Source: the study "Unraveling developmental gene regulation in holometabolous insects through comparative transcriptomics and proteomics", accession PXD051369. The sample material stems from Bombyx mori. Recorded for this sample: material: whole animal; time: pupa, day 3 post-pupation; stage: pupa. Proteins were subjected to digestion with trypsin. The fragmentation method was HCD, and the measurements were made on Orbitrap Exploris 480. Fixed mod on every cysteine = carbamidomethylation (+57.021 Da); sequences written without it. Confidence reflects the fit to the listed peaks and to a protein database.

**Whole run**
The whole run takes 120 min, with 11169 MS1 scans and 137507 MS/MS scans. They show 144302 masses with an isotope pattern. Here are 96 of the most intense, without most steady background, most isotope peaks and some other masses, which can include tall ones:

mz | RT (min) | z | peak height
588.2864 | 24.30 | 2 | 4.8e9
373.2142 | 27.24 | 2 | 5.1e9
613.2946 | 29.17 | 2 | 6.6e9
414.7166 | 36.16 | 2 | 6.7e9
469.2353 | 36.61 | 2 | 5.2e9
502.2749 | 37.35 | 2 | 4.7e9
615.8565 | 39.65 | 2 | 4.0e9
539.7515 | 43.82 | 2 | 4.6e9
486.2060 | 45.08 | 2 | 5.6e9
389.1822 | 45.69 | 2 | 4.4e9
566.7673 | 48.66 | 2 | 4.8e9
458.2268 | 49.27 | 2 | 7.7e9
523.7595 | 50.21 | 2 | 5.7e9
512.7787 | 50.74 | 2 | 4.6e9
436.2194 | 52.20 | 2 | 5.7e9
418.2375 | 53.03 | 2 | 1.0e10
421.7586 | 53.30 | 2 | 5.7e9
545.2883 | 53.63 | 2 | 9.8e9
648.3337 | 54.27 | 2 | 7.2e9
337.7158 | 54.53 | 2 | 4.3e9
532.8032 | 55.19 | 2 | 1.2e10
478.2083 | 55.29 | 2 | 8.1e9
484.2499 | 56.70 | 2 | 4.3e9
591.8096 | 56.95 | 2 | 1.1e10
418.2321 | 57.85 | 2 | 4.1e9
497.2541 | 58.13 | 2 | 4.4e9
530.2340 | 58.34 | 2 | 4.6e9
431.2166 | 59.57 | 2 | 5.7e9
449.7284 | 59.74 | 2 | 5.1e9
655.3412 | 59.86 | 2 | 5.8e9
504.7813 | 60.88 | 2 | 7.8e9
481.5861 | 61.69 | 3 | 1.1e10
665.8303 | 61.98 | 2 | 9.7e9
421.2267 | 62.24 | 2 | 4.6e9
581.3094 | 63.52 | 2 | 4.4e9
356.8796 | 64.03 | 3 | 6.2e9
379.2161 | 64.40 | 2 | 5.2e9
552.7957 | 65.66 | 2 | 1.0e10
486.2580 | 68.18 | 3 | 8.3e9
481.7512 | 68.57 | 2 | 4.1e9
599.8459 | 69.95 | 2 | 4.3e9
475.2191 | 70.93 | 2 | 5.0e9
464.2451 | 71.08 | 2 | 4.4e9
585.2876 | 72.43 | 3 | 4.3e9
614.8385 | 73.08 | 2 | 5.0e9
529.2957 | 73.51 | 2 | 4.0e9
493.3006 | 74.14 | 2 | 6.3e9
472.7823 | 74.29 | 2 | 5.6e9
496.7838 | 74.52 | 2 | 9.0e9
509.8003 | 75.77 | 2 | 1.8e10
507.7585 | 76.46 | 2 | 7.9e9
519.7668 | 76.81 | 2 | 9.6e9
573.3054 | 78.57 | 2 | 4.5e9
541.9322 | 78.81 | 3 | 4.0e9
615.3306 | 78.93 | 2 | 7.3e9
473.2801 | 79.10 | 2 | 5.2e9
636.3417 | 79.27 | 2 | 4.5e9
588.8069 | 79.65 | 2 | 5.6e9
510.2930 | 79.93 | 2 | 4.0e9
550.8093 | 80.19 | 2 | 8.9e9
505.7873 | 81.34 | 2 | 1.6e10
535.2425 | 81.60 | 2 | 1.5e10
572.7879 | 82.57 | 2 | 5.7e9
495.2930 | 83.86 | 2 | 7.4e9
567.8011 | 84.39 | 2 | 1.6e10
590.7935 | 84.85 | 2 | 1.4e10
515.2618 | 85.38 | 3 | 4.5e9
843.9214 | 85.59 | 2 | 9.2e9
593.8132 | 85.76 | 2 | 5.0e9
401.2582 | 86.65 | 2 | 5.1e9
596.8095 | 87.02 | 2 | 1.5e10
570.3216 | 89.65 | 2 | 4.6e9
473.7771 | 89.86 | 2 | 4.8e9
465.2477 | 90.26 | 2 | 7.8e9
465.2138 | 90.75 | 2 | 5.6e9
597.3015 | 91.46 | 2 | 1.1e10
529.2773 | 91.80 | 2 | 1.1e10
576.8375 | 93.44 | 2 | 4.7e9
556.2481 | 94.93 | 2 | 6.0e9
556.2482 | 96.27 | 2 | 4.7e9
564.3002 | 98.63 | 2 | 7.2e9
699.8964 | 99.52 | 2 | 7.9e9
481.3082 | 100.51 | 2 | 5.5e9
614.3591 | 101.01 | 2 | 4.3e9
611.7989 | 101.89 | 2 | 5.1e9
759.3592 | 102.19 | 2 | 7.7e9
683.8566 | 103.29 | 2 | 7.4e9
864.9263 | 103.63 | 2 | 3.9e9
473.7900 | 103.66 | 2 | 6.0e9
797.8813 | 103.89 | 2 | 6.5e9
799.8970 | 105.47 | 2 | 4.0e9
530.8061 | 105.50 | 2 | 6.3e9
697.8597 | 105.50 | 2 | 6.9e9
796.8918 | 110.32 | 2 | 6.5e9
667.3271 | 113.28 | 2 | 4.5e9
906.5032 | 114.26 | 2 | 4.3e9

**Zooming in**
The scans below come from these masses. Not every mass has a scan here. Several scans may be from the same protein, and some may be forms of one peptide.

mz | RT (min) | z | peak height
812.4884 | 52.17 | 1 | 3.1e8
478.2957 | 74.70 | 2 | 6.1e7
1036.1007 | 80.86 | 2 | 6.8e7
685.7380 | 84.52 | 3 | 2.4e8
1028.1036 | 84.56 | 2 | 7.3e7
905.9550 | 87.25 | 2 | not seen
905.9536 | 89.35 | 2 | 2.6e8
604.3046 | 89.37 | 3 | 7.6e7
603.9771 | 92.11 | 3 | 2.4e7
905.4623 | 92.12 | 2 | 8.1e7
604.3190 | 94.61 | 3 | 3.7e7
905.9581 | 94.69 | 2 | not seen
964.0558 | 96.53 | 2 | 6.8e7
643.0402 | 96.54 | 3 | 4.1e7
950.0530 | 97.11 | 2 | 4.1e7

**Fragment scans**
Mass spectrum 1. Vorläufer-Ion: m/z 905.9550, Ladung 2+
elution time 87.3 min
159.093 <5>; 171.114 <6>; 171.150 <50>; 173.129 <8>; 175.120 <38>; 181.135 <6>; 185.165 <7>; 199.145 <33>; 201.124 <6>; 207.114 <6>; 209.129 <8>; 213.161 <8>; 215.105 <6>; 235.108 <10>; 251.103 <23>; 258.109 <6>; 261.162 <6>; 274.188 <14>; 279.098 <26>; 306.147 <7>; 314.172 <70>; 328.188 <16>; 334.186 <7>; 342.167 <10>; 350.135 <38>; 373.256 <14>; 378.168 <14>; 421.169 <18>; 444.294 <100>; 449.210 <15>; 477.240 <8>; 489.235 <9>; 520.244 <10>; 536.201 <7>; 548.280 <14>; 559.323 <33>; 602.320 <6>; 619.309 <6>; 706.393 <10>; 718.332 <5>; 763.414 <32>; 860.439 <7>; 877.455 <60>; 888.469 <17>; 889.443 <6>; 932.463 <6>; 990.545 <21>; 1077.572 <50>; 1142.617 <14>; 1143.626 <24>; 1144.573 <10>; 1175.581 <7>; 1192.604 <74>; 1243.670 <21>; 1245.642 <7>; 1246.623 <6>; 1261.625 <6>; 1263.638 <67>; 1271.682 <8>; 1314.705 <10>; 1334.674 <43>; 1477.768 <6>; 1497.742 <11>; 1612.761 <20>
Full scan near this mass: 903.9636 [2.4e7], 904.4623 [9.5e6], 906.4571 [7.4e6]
Top candidate: VVDYAADSINGFN[+0.9840]AVVR, probability 0.99
Source protein: Putative cuticle protein (BmorCPR68, C0H6R0)
Annotation:
  175.120 y1 +R
  274.188 y2 +V
  373.256 y3 +V
  444.294 y4 +A
  559.323 y5 +N[+0.9840]
  706.393 y6 +F
  763.414 y7 +G
  877.455 y8 +N
  990.545 y9 +I
  1077.572 y10 +S
  1192.604 y11 +D
  1263.638 y12 +A
  1334.674 y13 +A
  1497.742 y14 +Y
  1612.761 y15 +D
  199.145 b2 +VV
  314.172 b3 +D
  477.240 b4 +Y
  548.280 b5 +A
  619.309 b6 +A
  860.439 y8-17
  1175.581 y11-17
  1245.642 y12-18
  1246.623 y12-17
  181.135 b2-18
  171.150 a2
  171.114 int(AV)
  173.129 int(SI-28)
  201.124 int(SI)
  207.114 int(YA-28)
  215.105 int(VD)
  235.108 int(YA)
  251.103 int(DY-28)
  258.109 int(AAD)
  279.098 int(DY)
  306.147 int(YAA)
  350.135 int(DYA)
  378.168 int(VDY)

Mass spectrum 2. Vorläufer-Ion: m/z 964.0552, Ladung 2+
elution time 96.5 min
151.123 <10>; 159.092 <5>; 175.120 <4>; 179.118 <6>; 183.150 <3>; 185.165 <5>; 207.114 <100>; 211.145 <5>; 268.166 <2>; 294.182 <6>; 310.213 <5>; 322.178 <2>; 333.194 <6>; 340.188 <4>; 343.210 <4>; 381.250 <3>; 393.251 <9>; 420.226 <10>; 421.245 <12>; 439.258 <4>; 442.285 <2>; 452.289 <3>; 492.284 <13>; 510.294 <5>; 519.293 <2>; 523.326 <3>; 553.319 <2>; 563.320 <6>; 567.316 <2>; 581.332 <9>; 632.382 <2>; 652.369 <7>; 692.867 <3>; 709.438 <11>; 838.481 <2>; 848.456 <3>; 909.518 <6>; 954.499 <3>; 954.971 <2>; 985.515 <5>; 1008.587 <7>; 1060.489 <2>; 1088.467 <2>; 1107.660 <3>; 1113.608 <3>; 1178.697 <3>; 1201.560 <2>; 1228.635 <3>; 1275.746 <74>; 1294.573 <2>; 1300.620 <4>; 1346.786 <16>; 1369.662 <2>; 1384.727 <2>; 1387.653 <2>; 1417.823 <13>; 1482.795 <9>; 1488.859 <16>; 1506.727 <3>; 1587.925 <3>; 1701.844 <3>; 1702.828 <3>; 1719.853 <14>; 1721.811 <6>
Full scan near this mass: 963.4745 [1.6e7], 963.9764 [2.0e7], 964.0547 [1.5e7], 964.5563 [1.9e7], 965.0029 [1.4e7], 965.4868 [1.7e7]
Top candidate: EPLVAAAPAVVAEPAVVPAR, probability 0.99
Source protein: Putative cuticle protein (BmorCPR68, C0H6R0)
Annotation:
  175.120 y1 +R
  343.210 y3 +PA
  709.438 y7
  838.481 y8 +E
  909.518 y9 +A
  1008.587 y10 +V
  1107.660 y11 +V
  1178.697 y12 +A
  1275.746 y13 +P
  1346.786 y14 +A
  1417.823 y15 +A
  1488.859 y16 +A
  1587.925 y17 +V
  340.188 b3 +EPL
  439.258 b4 +V
  510.294 b5 +A
  581.332 b6 +A
  652.369 b7 +A
  322.178 b3-18
  421.245 b4-18
  492.284 b5-18
  563.320 b6-18
  183.150 int(PL-28)
  211.145 int(PL)
  268.166 int(PAV)
  310.213 int(PLV)
  381.250 int(PLVA)
  452.289 int(PLVAA)
  523.326 int(PLVAAA)
  567.316 int(PAVVAE)

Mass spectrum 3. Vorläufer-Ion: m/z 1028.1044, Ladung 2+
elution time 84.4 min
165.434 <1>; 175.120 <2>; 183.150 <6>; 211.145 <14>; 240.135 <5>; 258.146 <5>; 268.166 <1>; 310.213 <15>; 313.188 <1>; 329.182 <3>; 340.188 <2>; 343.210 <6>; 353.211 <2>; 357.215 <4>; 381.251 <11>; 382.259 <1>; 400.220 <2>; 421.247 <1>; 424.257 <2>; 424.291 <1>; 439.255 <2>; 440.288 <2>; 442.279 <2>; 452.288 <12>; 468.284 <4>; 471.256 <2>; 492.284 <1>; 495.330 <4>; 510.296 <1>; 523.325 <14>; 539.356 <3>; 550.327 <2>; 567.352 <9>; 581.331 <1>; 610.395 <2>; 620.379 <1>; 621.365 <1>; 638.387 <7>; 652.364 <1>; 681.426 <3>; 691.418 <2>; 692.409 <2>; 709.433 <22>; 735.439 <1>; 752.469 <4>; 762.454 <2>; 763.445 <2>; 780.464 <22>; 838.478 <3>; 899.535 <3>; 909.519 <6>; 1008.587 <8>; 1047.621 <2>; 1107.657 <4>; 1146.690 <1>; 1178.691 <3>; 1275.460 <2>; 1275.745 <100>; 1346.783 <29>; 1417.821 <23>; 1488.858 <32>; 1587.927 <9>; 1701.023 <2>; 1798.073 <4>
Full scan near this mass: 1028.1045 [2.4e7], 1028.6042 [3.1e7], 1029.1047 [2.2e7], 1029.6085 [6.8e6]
Relative to scan 2, the neutral mass is about 128.10 Da heavier. Recurring here: scan 2's y9, y10, y11, y12, y13, y15, y16 and y17. Shifted by that mass: scan 2's b3 to 468.284 (b4 here), b4 to 567.352 (b5 here), b5 to 638.387 (b6 here), b6 to 709.433 (b7 here), b7 to 780.464 (b8 here).
Top candidate: KEPLVAAAPAVVAEPAVVPAR, probability 0.99
Source protein: Putative cuticle protein (BmorCPR68, C0H6R0)
Annotation:
  175.120 y1 +R
  343.210 y3 +PA
  442.279 y4 +V
  838.478 y8
  909.519 y9 +A
  1008.587 y10 +V
  1107.657 y11 +V
  1178.691 y12 +A
  1275.745 y13 +P
  1417.821 y15 +AA
  1488.858 y16 +A
  1587.927 y17 +V
  1701.023 y18 +L
  1798.073 y19 +P
  899.535 y19^2+
  258.146 b2 +KE
  468.284 b4 +PL
  567.352 b5 +V
  638.387 b6 +A
  709.433 b7 +A
  780.464 b8 +A
  1047.621 b11 +PAV
  1146.690 b12 +V
  1346.783 b14 +AE
  581.331 y12-17^2+
  240.135 b2-18
  550.327 b5-17
  620.379 b6-18
  621.365 b6-17
  691.418 b7-18
  762.454 b8-18
  440.288 a4
  539.356 a5
  610.395 a6
  752.469 a8
  183.150 int(PL-28)
  211.145 int(PL)
  268.166 int(PAV)
  310.213 int(PLV)
  313.188 int(VAAA)
  340.188 int(EPL)
  381.251 int(PLVA)
  439.255 int(EPLV)
  452.288 int(PLVAA)
  523.325 int(PLVAAA)

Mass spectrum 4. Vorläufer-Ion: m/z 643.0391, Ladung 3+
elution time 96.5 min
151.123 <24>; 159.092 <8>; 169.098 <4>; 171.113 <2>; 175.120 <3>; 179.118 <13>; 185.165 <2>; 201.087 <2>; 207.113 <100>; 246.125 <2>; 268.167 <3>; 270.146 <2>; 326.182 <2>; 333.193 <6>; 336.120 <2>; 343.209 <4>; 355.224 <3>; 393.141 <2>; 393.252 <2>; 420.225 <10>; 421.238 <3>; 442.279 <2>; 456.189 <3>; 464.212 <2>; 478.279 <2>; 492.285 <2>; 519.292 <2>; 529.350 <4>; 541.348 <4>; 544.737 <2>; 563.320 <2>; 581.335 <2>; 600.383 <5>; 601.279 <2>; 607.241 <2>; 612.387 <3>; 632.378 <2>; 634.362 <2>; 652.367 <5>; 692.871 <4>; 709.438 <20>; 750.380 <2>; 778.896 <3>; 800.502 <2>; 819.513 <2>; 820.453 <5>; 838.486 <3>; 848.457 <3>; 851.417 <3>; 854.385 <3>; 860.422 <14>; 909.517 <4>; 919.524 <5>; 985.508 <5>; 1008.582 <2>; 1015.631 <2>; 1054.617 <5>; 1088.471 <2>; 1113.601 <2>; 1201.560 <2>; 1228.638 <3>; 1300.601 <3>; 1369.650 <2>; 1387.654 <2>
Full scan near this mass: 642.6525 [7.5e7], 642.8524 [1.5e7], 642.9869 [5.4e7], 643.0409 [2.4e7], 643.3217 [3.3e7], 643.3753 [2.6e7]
Same neutral mass as scan 2, at another charge and at about the same time. The peaks in common include scan 2's b6, b7, y1, y3, y7, y8, y9 and y10.
Top candidate: EPLVAAAPAVVAEPAVVPAR, probability 0.99
Source protein: Putative cuticle protein (BmorCPR68, C0H6R0)
Annotation:
  175.120 y1 +R
  343.209 y3 +PA
  442.279 y4 +V
  541.348 y5 +V
  612.387 y6 +A
  709.438 y7 +P
  355.224 y7^2+
  838.486 y8 +E
  909.517 y9 +A
  1008.582 y10 +V
  581.335 b6
  652.367 b7 +A
  820.453 b9 +PA
  919.524 b10 +V
  326.182 y3-17
  492.285 b5-18
  563.320 b6-18
  634.362 b7-18
  268.167 int(PAV)

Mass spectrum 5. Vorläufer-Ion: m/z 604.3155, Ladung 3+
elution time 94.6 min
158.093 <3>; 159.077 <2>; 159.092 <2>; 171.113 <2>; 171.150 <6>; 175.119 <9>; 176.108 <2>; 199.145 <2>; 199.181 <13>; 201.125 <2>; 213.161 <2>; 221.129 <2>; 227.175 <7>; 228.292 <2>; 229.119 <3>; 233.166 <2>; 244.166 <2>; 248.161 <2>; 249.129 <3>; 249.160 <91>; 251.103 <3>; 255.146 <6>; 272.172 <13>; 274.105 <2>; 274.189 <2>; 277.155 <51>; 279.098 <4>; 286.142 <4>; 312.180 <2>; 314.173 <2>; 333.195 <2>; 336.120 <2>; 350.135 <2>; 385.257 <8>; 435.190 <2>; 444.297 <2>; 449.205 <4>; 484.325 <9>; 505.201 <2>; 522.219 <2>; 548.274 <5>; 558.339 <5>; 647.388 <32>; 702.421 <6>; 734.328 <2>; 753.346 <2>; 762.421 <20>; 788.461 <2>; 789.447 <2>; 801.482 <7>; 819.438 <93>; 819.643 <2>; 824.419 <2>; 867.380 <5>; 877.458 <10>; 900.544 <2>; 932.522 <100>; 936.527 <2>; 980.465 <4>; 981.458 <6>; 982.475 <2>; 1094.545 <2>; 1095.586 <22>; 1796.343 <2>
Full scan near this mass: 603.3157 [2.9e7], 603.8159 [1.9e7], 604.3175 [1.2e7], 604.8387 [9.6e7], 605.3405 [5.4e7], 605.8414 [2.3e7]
Same neutral mass as scan 1, at another charge, but 7 min later. A modification may sit on another residue here, which would move the fragments between the two sites. Shared peaks include scan 1's b2, b3, b5, y1, y2, y4 and y8.
Top candidate: VVDYAADSIN[+0.9840]GFNAVVR, probability 0.80 / VVDYAADSINGFNAVVR picked at isotope +1, probability 0.10
Deamidation and a 13C precursor both add about 1 Da.
Source protein: Putative cuticle protein (BmorCPR68, C0H6R0)
Annotation, taking the likeliest candidate:
  175.119 y1 +R
  274.189 y2 +V
  444.297 y4 +AV
  558.339 y5 +N
  877.458 y8 +N[+0.9840]GF
  199.145 b2 +VV
  314.173 b3 +D
  548.274 b5 +YA
  158.093 y1-17
  171.150 a2

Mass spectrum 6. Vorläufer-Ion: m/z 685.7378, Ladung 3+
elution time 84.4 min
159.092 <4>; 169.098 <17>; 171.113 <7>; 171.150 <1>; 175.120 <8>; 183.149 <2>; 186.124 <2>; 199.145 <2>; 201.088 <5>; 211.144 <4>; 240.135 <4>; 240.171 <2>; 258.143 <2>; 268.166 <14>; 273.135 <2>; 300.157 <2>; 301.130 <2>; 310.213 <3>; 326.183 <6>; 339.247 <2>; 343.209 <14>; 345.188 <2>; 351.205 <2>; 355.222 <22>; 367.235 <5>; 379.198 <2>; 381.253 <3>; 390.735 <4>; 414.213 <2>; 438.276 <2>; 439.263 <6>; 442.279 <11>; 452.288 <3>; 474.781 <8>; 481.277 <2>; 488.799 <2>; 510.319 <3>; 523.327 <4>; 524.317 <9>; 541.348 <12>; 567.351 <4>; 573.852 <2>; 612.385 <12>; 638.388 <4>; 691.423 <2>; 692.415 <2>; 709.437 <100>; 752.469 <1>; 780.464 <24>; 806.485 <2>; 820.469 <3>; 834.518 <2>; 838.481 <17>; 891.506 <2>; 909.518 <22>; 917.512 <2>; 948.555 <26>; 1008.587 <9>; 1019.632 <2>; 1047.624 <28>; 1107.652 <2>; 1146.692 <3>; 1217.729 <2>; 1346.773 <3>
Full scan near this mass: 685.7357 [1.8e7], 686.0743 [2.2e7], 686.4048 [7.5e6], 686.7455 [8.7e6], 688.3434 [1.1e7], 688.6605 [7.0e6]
Same neutral mass as scan 3, at another charge and at about the same time. Recurring here: that scan's b14, y1, y3, y4, y8, y9, y10 and y11.
Top candidate: KEPLVAAAPAVVAEPAVVPAR, probability 0.99
Source protein: Putative cuticle protein (BmorCPR68, C0H6R0)
Annotation:
  175.120 y1 +R
  343.209 y3 +PA
  442.279 y4 +V
  541.348 y5 +V
  612.385 y6 +A
  838.481 y8 +EP
  909.518 y9 +A
  1008.587 y10 +V
  1107.652 y11 +V
  258.143 b2 +KE
  567.351 b5 +PLV
  638.388 b6 +A
  780.464 b8 +AA
  390.735 b8^2+
  439.263 b9^2+ +P
  948.555 b10 +A
  474.781 b10^2+
  1047.624 b11 +V
  524.317 b11^2+
  1146.692 b12 +V
  573.852 b12^2+
  1217.729 b13 +A
  1346.773 b14 +E
  326.183 y3-17
  692.415 y7-17
  820.469 y8-18
  891.506 y9-18
  240.135 b2-18
  169.098 b3-18^2+
  691.423 b7-18
  752.469 a8
  1019.632 a11
  171.113 int(VA)
  171.150 int(VV-28)
  183.149 int(PL-28)
  199.145 int(VV)
  201.088 int(AE)
  211.144 int(PL)
  268.166 int(PAV)
  300.157 int(VAE)
  310.213 int(PLV)
  367.235 int(PAVV)
  381.253 int(PLVA)
  438.276 int(PAVVA)
  452.288 int(PLVAA)
  523.327 int(PLVAAA)

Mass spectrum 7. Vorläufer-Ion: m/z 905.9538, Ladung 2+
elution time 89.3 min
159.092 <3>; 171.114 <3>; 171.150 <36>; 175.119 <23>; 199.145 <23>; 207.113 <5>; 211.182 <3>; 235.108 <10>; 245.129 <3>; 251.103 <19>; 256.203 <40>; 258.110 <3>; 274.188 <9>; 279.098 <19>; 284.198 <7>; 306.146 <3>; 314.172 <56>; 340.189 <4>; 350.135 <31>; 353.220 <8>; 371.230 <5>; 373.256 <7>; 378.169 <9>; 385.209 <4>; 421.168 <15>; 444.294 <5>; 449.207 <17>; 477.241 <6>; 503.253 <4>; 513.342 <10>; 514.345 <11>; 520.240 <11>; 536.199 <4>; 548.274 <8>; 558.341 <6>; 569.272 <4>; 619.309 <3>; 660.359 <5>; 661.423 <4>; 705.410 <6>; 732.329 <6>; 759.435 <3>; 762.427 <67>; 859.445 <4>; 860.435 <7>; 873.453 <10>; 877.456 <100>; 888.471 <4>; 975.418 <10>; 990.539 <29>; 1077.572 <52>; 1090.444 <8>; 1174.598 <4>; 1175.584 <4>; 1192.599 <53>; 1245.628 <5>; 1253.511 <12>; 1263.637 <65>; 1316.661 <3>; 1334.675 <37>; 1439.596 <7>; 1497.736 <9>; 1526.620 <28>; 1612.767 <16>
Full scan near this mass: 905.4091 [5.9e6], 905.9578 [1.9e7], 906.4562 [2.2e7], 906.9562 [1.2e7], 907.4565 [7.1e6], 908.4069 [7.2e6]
The same precursor as scan 1, but 2 min later. A modification may sit on another residue here, which would move the fragments between the two sites. The peaks in common include that scan's y8, y9, y10, y11, y12, y13, y14 and y15.
Top candidate: VVDYAADSIN[+0.9840]GFNAVVR, probability 0.99
Source protein: Putative cuticle protein (BmorCPR68, C0H6R0)
Annotation:
  175.119 y1 +R
  274.188 y2 +V
  373.256 y3 +V
  444.294 y4 +A
  558.341 y5 +N
  705.410 y6 +F
  762.427 y7 +G
  877.456 y8 +N[+0.9840]
  990.539 y9 +I
  1077.572 y10 +S
  1192.599 y11 +D
  1263.637 y12 +A
  1334.675 y13 +A
  1497.736 y14 +Y
  1612.767 y15 +D
  199.145 b2 +VV
  314.172 b3 +D
  477.241 b4 +Y
  548.274 b5 +A
  619.309 b6 +A
  860.435 y8-17
  1174.598 y11-18
  1245.628 y12-18
  1316.661 y13-18
  171.150 a2
  171.114 int(AV)
  207.113 int(YA-28)
  235.108 int(YA)
  251.103 int(DY-28)
  258.110 int(AAD)
  279.098 int(DY)
  306.146 int(YAA)
  350.135 int(DYA)
  378.169 int(VDY)
  449.207 int(VDYA)

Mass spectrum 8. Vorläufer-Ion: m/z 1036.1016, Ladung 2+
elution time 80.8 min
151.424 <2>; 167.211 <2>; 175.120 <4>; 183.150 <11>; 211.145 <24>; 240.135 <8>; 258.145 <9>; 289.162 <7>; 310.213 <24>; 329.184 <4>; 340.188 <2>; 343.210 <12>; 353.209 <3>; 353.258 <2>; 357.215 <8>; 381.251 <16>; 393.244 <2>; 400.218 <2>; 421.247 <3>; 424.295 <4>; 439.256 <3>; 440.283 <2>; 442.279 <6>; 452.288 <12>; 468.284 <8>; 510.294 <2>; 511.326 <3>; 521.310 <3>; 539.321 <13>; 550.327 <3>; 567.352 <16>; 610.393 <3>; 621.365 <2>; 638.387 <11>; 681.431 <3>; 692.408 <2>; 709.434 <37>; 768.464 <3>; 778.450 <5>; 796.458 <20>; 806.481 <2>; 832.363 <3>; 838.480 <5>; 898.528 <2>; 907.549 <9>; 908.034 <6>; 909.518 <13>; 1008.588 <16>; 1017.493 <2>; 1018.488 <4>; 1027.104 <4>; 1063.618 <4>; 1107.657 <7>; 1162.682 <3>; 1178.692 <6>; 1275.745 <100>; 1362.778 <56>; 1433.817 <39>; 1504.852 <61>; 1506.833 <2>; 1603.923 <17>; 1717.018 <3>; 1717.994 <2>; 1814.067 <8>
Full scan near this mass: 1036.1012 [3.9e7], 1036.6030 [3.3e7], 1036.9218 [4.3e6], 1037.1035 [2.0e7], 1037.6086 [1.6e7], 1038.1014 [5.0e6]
Top candidate: no reliable match

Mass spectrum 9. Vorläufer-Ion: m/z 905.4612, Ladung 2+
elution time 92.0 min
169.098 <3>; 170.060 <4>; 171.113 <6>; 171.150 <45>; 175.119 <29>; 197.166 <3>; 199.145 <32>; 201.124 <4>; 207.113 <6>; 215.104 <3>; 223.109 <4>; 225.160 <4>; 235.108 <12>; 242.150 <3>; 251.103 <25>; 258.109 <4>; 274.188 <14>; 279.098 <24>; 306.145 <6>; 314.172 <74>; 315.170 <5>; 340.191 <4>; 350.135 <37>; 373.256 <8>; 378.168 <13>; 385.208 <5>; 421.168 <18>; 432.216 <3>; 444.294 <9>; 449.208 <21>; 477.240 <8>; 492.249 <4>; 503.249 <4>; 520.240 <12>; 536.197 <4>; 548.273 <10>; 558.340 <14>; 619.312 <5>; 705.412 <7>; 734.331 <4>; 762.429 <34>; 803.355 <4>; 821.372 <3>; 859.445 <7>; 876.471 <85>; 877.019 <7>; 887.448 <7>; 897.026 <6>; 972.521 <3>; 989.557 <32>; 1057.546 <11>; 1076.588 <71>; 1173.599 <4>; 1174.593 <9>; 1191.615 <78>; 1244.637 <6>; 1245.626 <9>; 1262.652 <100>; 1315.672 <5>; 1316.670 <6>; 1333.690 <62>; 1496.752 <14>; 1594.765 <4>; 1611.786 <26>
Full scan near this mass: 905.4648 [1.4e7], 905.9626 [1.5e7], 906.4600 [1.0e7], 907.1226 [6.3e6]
Relative to scan 7, the neutral mass is about 0.99 Da lighter. Shared peaks include scan 7's b6, y1, y2, y3, y4, y5, y6 and y7. Shifted by that mass: that scan's y8 to 876.471, y9 to 989.557, y10 to 1076.588, y11 to 1191.615, y12 to 1262.652.
Top candidate: VVDYAADSINGFNAVVR, probability 0.99
Source protein: Putative cuticle protein (BmorCPR68, C0H6R0)
Annotation:
  175.119 y1 +R
  274.188 y2 +V
  373.256 y3 +V
  444.294 y4 +A
  558.340 y5 +N
  705.412 y6 +F
  762.429 y7 +G
  876.471 y8 +N
  989.557 y9 +I
  1076.588 y10 +S
  1191.615 y11 +D
  1262.652 y12 +A
  1333.690 y13 +A
  1496.752 y14 +Y
  1611.786 y15 +D
  199.145 b2 +VV
  314.172 b3 +D
  477.240 b4 +Y
  548.273 b5 +A
  619.312 b6 +A
  734.331 b7 +D
  821.372 b8 +S
  859.445 y8-17
  972.521 y9-17
  1173.599 y11-18
  1174.593 y11-17
  1244.637 y12-18
  1245.626 y12-17
  1315.672 y13-18
  1316.670 y13-17
  1594.765 y15-17
  803.355 b8-18
  171.150 a2
  171.113 int(AV)
  201.124 int(SI)
  207.113 int(YA-28)
  215.104 int(VD)
  235.108 int(YA)
  251.103 int(DY-28)
  258.109 int(AAD)
  279.098 int(DY)
  306.145 int(YAA)
  315.170 int(SIN)
  350.135 int(DYA)
  378.168 int(VDY)
  449.208 int(VDYA)

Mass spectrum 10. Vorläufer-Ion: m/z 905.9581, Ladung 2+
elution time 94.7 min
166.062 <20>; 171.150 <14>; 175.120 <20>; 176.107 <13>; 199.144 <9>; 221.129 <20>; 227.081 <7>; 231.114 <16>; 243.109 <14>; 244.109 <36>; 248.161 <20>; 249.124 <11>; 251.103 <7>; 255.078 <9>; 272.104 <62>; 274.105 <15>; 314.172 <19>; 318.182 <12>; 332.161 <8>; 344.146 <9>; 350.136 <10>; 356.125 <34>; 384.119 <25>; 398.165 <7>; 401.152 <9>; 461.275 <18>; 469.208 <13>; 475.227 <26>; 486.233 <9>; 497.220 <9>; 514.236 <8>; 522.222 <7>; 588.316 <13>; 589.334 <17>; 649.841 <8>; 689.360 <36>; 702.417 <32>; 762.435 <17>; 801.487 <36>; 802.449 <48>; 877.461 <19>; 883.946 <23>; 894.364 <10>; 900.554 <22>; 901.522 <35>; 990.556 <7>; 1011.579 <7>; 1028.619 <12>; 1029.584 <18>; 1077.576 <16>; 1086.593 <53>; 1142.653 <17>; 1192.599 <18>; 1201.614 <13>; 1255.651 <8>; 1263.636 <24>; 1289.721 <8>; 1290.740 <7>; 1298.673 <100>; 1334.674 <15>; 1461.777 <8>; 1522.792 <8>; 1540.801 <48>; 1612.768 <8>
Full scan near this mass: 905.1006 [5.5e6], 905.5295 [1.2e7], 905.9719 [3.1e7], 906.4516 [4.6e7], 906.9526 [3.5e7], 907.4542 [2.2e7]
Same precursor as scan 1, but 7 min later. A modification may sit on another residue here, which would move the fragments between the two sites. Shared peaks include scan 1's y1, y8, y9, y10, y11, y12, y13 and y15.
Top candidate: VVDYAADSIN[+0.9840]GFNAVVR, probability 0.98
Source protein: Putative cuticle protein (BmorCPR68, C0H6R0)
Annotation:
  175.120 y1 +R
  762.435 y7
  877.461 y8 +N[+0.9840]
  990.556 y9 +I
  1077.576 y10 +S
  1192.599 y11 +D
  1263.636 y12 +A
  1334.674 y13 +A
  1612.768 y15 +DY
  199.144 b2 +VV
  314.172 b3 +D
  171.150 a2

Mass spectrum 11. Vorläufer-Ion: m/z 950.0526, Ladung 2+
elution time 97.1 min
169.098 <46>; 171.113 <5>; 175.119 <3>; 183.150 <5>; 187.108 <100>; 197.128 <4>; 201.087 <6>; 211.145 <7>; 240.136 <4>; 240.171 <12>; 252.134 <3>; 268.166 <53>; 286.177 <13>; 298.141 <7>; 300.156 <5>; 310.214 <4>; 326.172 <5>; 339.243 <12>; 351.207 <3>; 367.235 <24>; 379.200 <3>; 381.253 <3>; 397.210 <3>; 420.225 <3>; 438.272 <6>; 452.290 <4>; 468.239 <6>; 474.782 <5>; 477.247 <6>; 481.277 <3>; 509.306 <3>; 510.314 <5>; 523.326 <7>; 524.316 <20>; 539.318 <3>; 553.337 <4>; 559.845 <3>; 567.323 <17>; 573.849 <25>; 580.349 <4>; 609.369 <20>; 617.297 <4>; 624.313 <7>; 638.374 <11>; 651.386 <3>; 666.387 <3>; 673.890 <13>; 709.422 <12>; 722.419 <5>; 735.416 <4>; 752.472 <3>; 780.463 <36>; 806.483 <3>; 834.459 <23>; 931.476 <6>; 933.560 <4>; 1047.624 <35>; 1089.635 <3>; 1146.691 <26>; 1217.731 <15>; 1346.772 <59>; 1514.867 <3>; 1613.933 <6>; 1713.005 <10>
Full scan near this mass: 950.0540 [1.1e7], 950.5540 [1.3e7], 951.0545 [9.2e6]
Compared with scan 6, the neutral mass is about 156.10 Da lighter. Recurring here: that scan's b8, b10^2+, b11, b11^2+, b12, b12^2+, b13 and b14. Shifted by that mass: that scan's y3 to 187.108 (y2 here), y4 to 286.177 (y3 here).
Top candidate: KEPLVAAAPAVVAEPAVVPA, probability 0.99
Source protein: Putative cuticle protein (BmorCPR68, C0H6R0)
Annotation:
  187.108 y2 +PA
  286.177 y3 +V
  553.337 y6 +PAV
  709.422 b7
  780.463 b8 +A
  474.782 b10^2+ +PA
  1047.624 b11 +V
  524.316 b11^2+
  1146.691 b12 +V
  573.849 b12^2+
  1217.731 b13 +A
  609.369 b13^2+
  1346.772 b14 +E
  673.890 b14^2+
  722.419 b15^2+ +P
  1514.867 b16 +A
  1613.933 b17 +V
  1713.005 b18 +V
  169.098 y2-18
  268.166 y3-18
  367.235 y4-18
  240.136 b2-18
  752.472 a8
  171.113 int(VA)
  183.150 int(PL-28)
  197.128 int(VP)
  201.087 int(AE)
  211.145 int(PL)
  298.141 int(AEP)
  300.156 int(VAE)
  310.214 int(PLV)
  381.253 int(PLVA)
  397.210 int(VAEP)
  438.272 int(PAVVA)
  452.290 int(PLVAA)
  523.326 int(PLVAAA)

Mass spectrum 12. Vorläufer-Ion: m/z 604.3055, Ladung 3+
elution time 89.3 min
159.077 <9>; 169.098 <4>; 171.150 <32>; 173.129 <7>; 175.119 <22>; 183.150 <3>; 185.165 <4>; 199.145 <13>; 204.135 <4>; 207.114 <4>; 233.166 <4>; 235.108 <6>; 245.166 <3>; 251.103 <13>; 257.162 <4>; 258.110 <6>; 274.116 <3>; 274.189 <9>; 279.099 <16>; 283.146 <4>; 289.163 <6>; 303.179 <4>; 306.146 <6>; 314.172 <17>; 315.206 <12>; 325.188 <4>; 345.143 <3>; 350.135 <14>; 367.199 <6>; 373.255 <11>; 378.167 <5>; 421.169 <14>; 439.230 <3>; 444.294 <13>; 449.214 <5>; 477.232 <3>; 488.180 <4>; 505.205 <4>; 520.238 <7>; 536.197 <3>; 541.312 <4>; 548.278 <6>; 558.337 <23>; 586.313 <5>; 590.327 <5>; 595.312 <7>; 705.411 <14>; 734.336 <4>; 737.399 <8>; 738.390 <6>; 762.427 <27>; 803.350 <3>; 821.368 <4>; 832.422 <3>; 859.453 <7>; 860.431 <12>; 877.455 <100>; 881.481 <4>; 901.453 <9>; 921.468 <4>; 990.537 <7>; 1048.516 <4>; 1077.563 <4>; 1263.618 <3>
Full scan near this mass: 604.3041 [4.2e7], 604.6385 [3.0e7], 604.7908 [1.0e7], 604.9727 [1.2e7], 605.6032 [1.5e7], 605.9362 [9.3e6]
The same neutral mass as scan 1, at another charge, but 2 min later. A modification may sit on another residue here, which would move the fragments between the two sites. Shared peaks include scan 1's b5, y1, y2, y3, y4, y8, y9 and y10.
Top candidate: VVDYAADSIN[+0.9840]GFNAVVR, probability 0.99
Source protein: Putative cuticle protein (BmorCPR68, C0H6R0)
Annotation:
  175.119 y1 +R
  274.189 y2 +V
  373.255 y3 +V
  444.294 y4 +A
  558.337 y5 +N
  705.411 y6 +F
  762.427 y7 +G
  877.455 y8 +N[+0.9840]
  439.230 y8^2+
  990.537 y9 +I
  1077.563 y10 +S
  199.145 b2 +VV
  314.172 b3 +D
  477.232 b4 +Y
  548.278 b5 +A
  734.336 b7 +AD
  821.368 b8 +S
  257.162 y2-17
  541.312 y5-17
  860.431 y8-17
  803.350 b8-18
  171.150 a2
  207.114 int(YA-28)
  235.108 int(YA)
  251.103 int(DY-28)
  258.110 int(AAD)
  279.099 int(DY)
  306.146 int(YAA)
  345.143 int(AADS)
  350.135 int(DYA)
  378.167 int(VDY)
  421.169 int(DYAA)

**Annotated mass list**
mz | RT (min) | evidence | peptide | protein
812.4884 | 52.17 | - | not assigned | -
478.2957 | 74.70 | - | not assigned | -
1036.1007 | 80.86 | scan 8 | not assigned | -
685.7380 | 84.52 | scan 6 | KEPLVAAAPAVVAEPAVVPAR | BmorCPR68
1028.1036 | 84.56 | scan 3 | KEPLVAAAPAVVAEPAVVPAR | BmorCPR68
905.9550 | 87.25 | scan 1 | VVDYAADSINGFN[+0.9840]AVVR | BmorCPR68
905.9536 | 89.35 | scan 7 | VVDYAADSIN[+0.9840]GFNAVVR | BmorCPR68
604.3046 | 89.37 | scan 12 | VVDYAADSIN[+0.9840]GFNAVVR | BmorCPR68
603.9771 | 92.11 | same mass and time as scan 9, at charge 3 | VVDYAADSINGFNAVVR | BmorCPR68
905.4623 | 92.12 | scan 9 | VVDYAADSINGFNAVVR | BmorCPR68
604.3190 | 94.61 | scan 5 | VVDYAADSIN[+0.9840]GFNAVVR (uncertain) | BmorCPR68
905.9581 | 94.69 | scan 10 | VVDYAADSIN[+0.9840]GFNAVVR | BmorCPR68
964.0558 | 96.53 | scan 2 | EPLVAAAPAVVAEPAVVPAR | BmorCPR68
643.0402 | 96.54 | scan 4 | EPLVAAAPAVVAEPAVVPAR | BmorCPR68
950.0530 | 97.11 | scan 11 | KEPLVAAAPAVVAEPAVVPA | BmorCPR68

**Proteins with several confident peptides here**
- Scans 1, 2, 3, 4, 5, 6, 7, 9, 10, 11 and 12: 4 peptides of Putative cuticle protein (BmorCPR68, C0H6R0). These scans cover residues 90-127 of its 316 residues.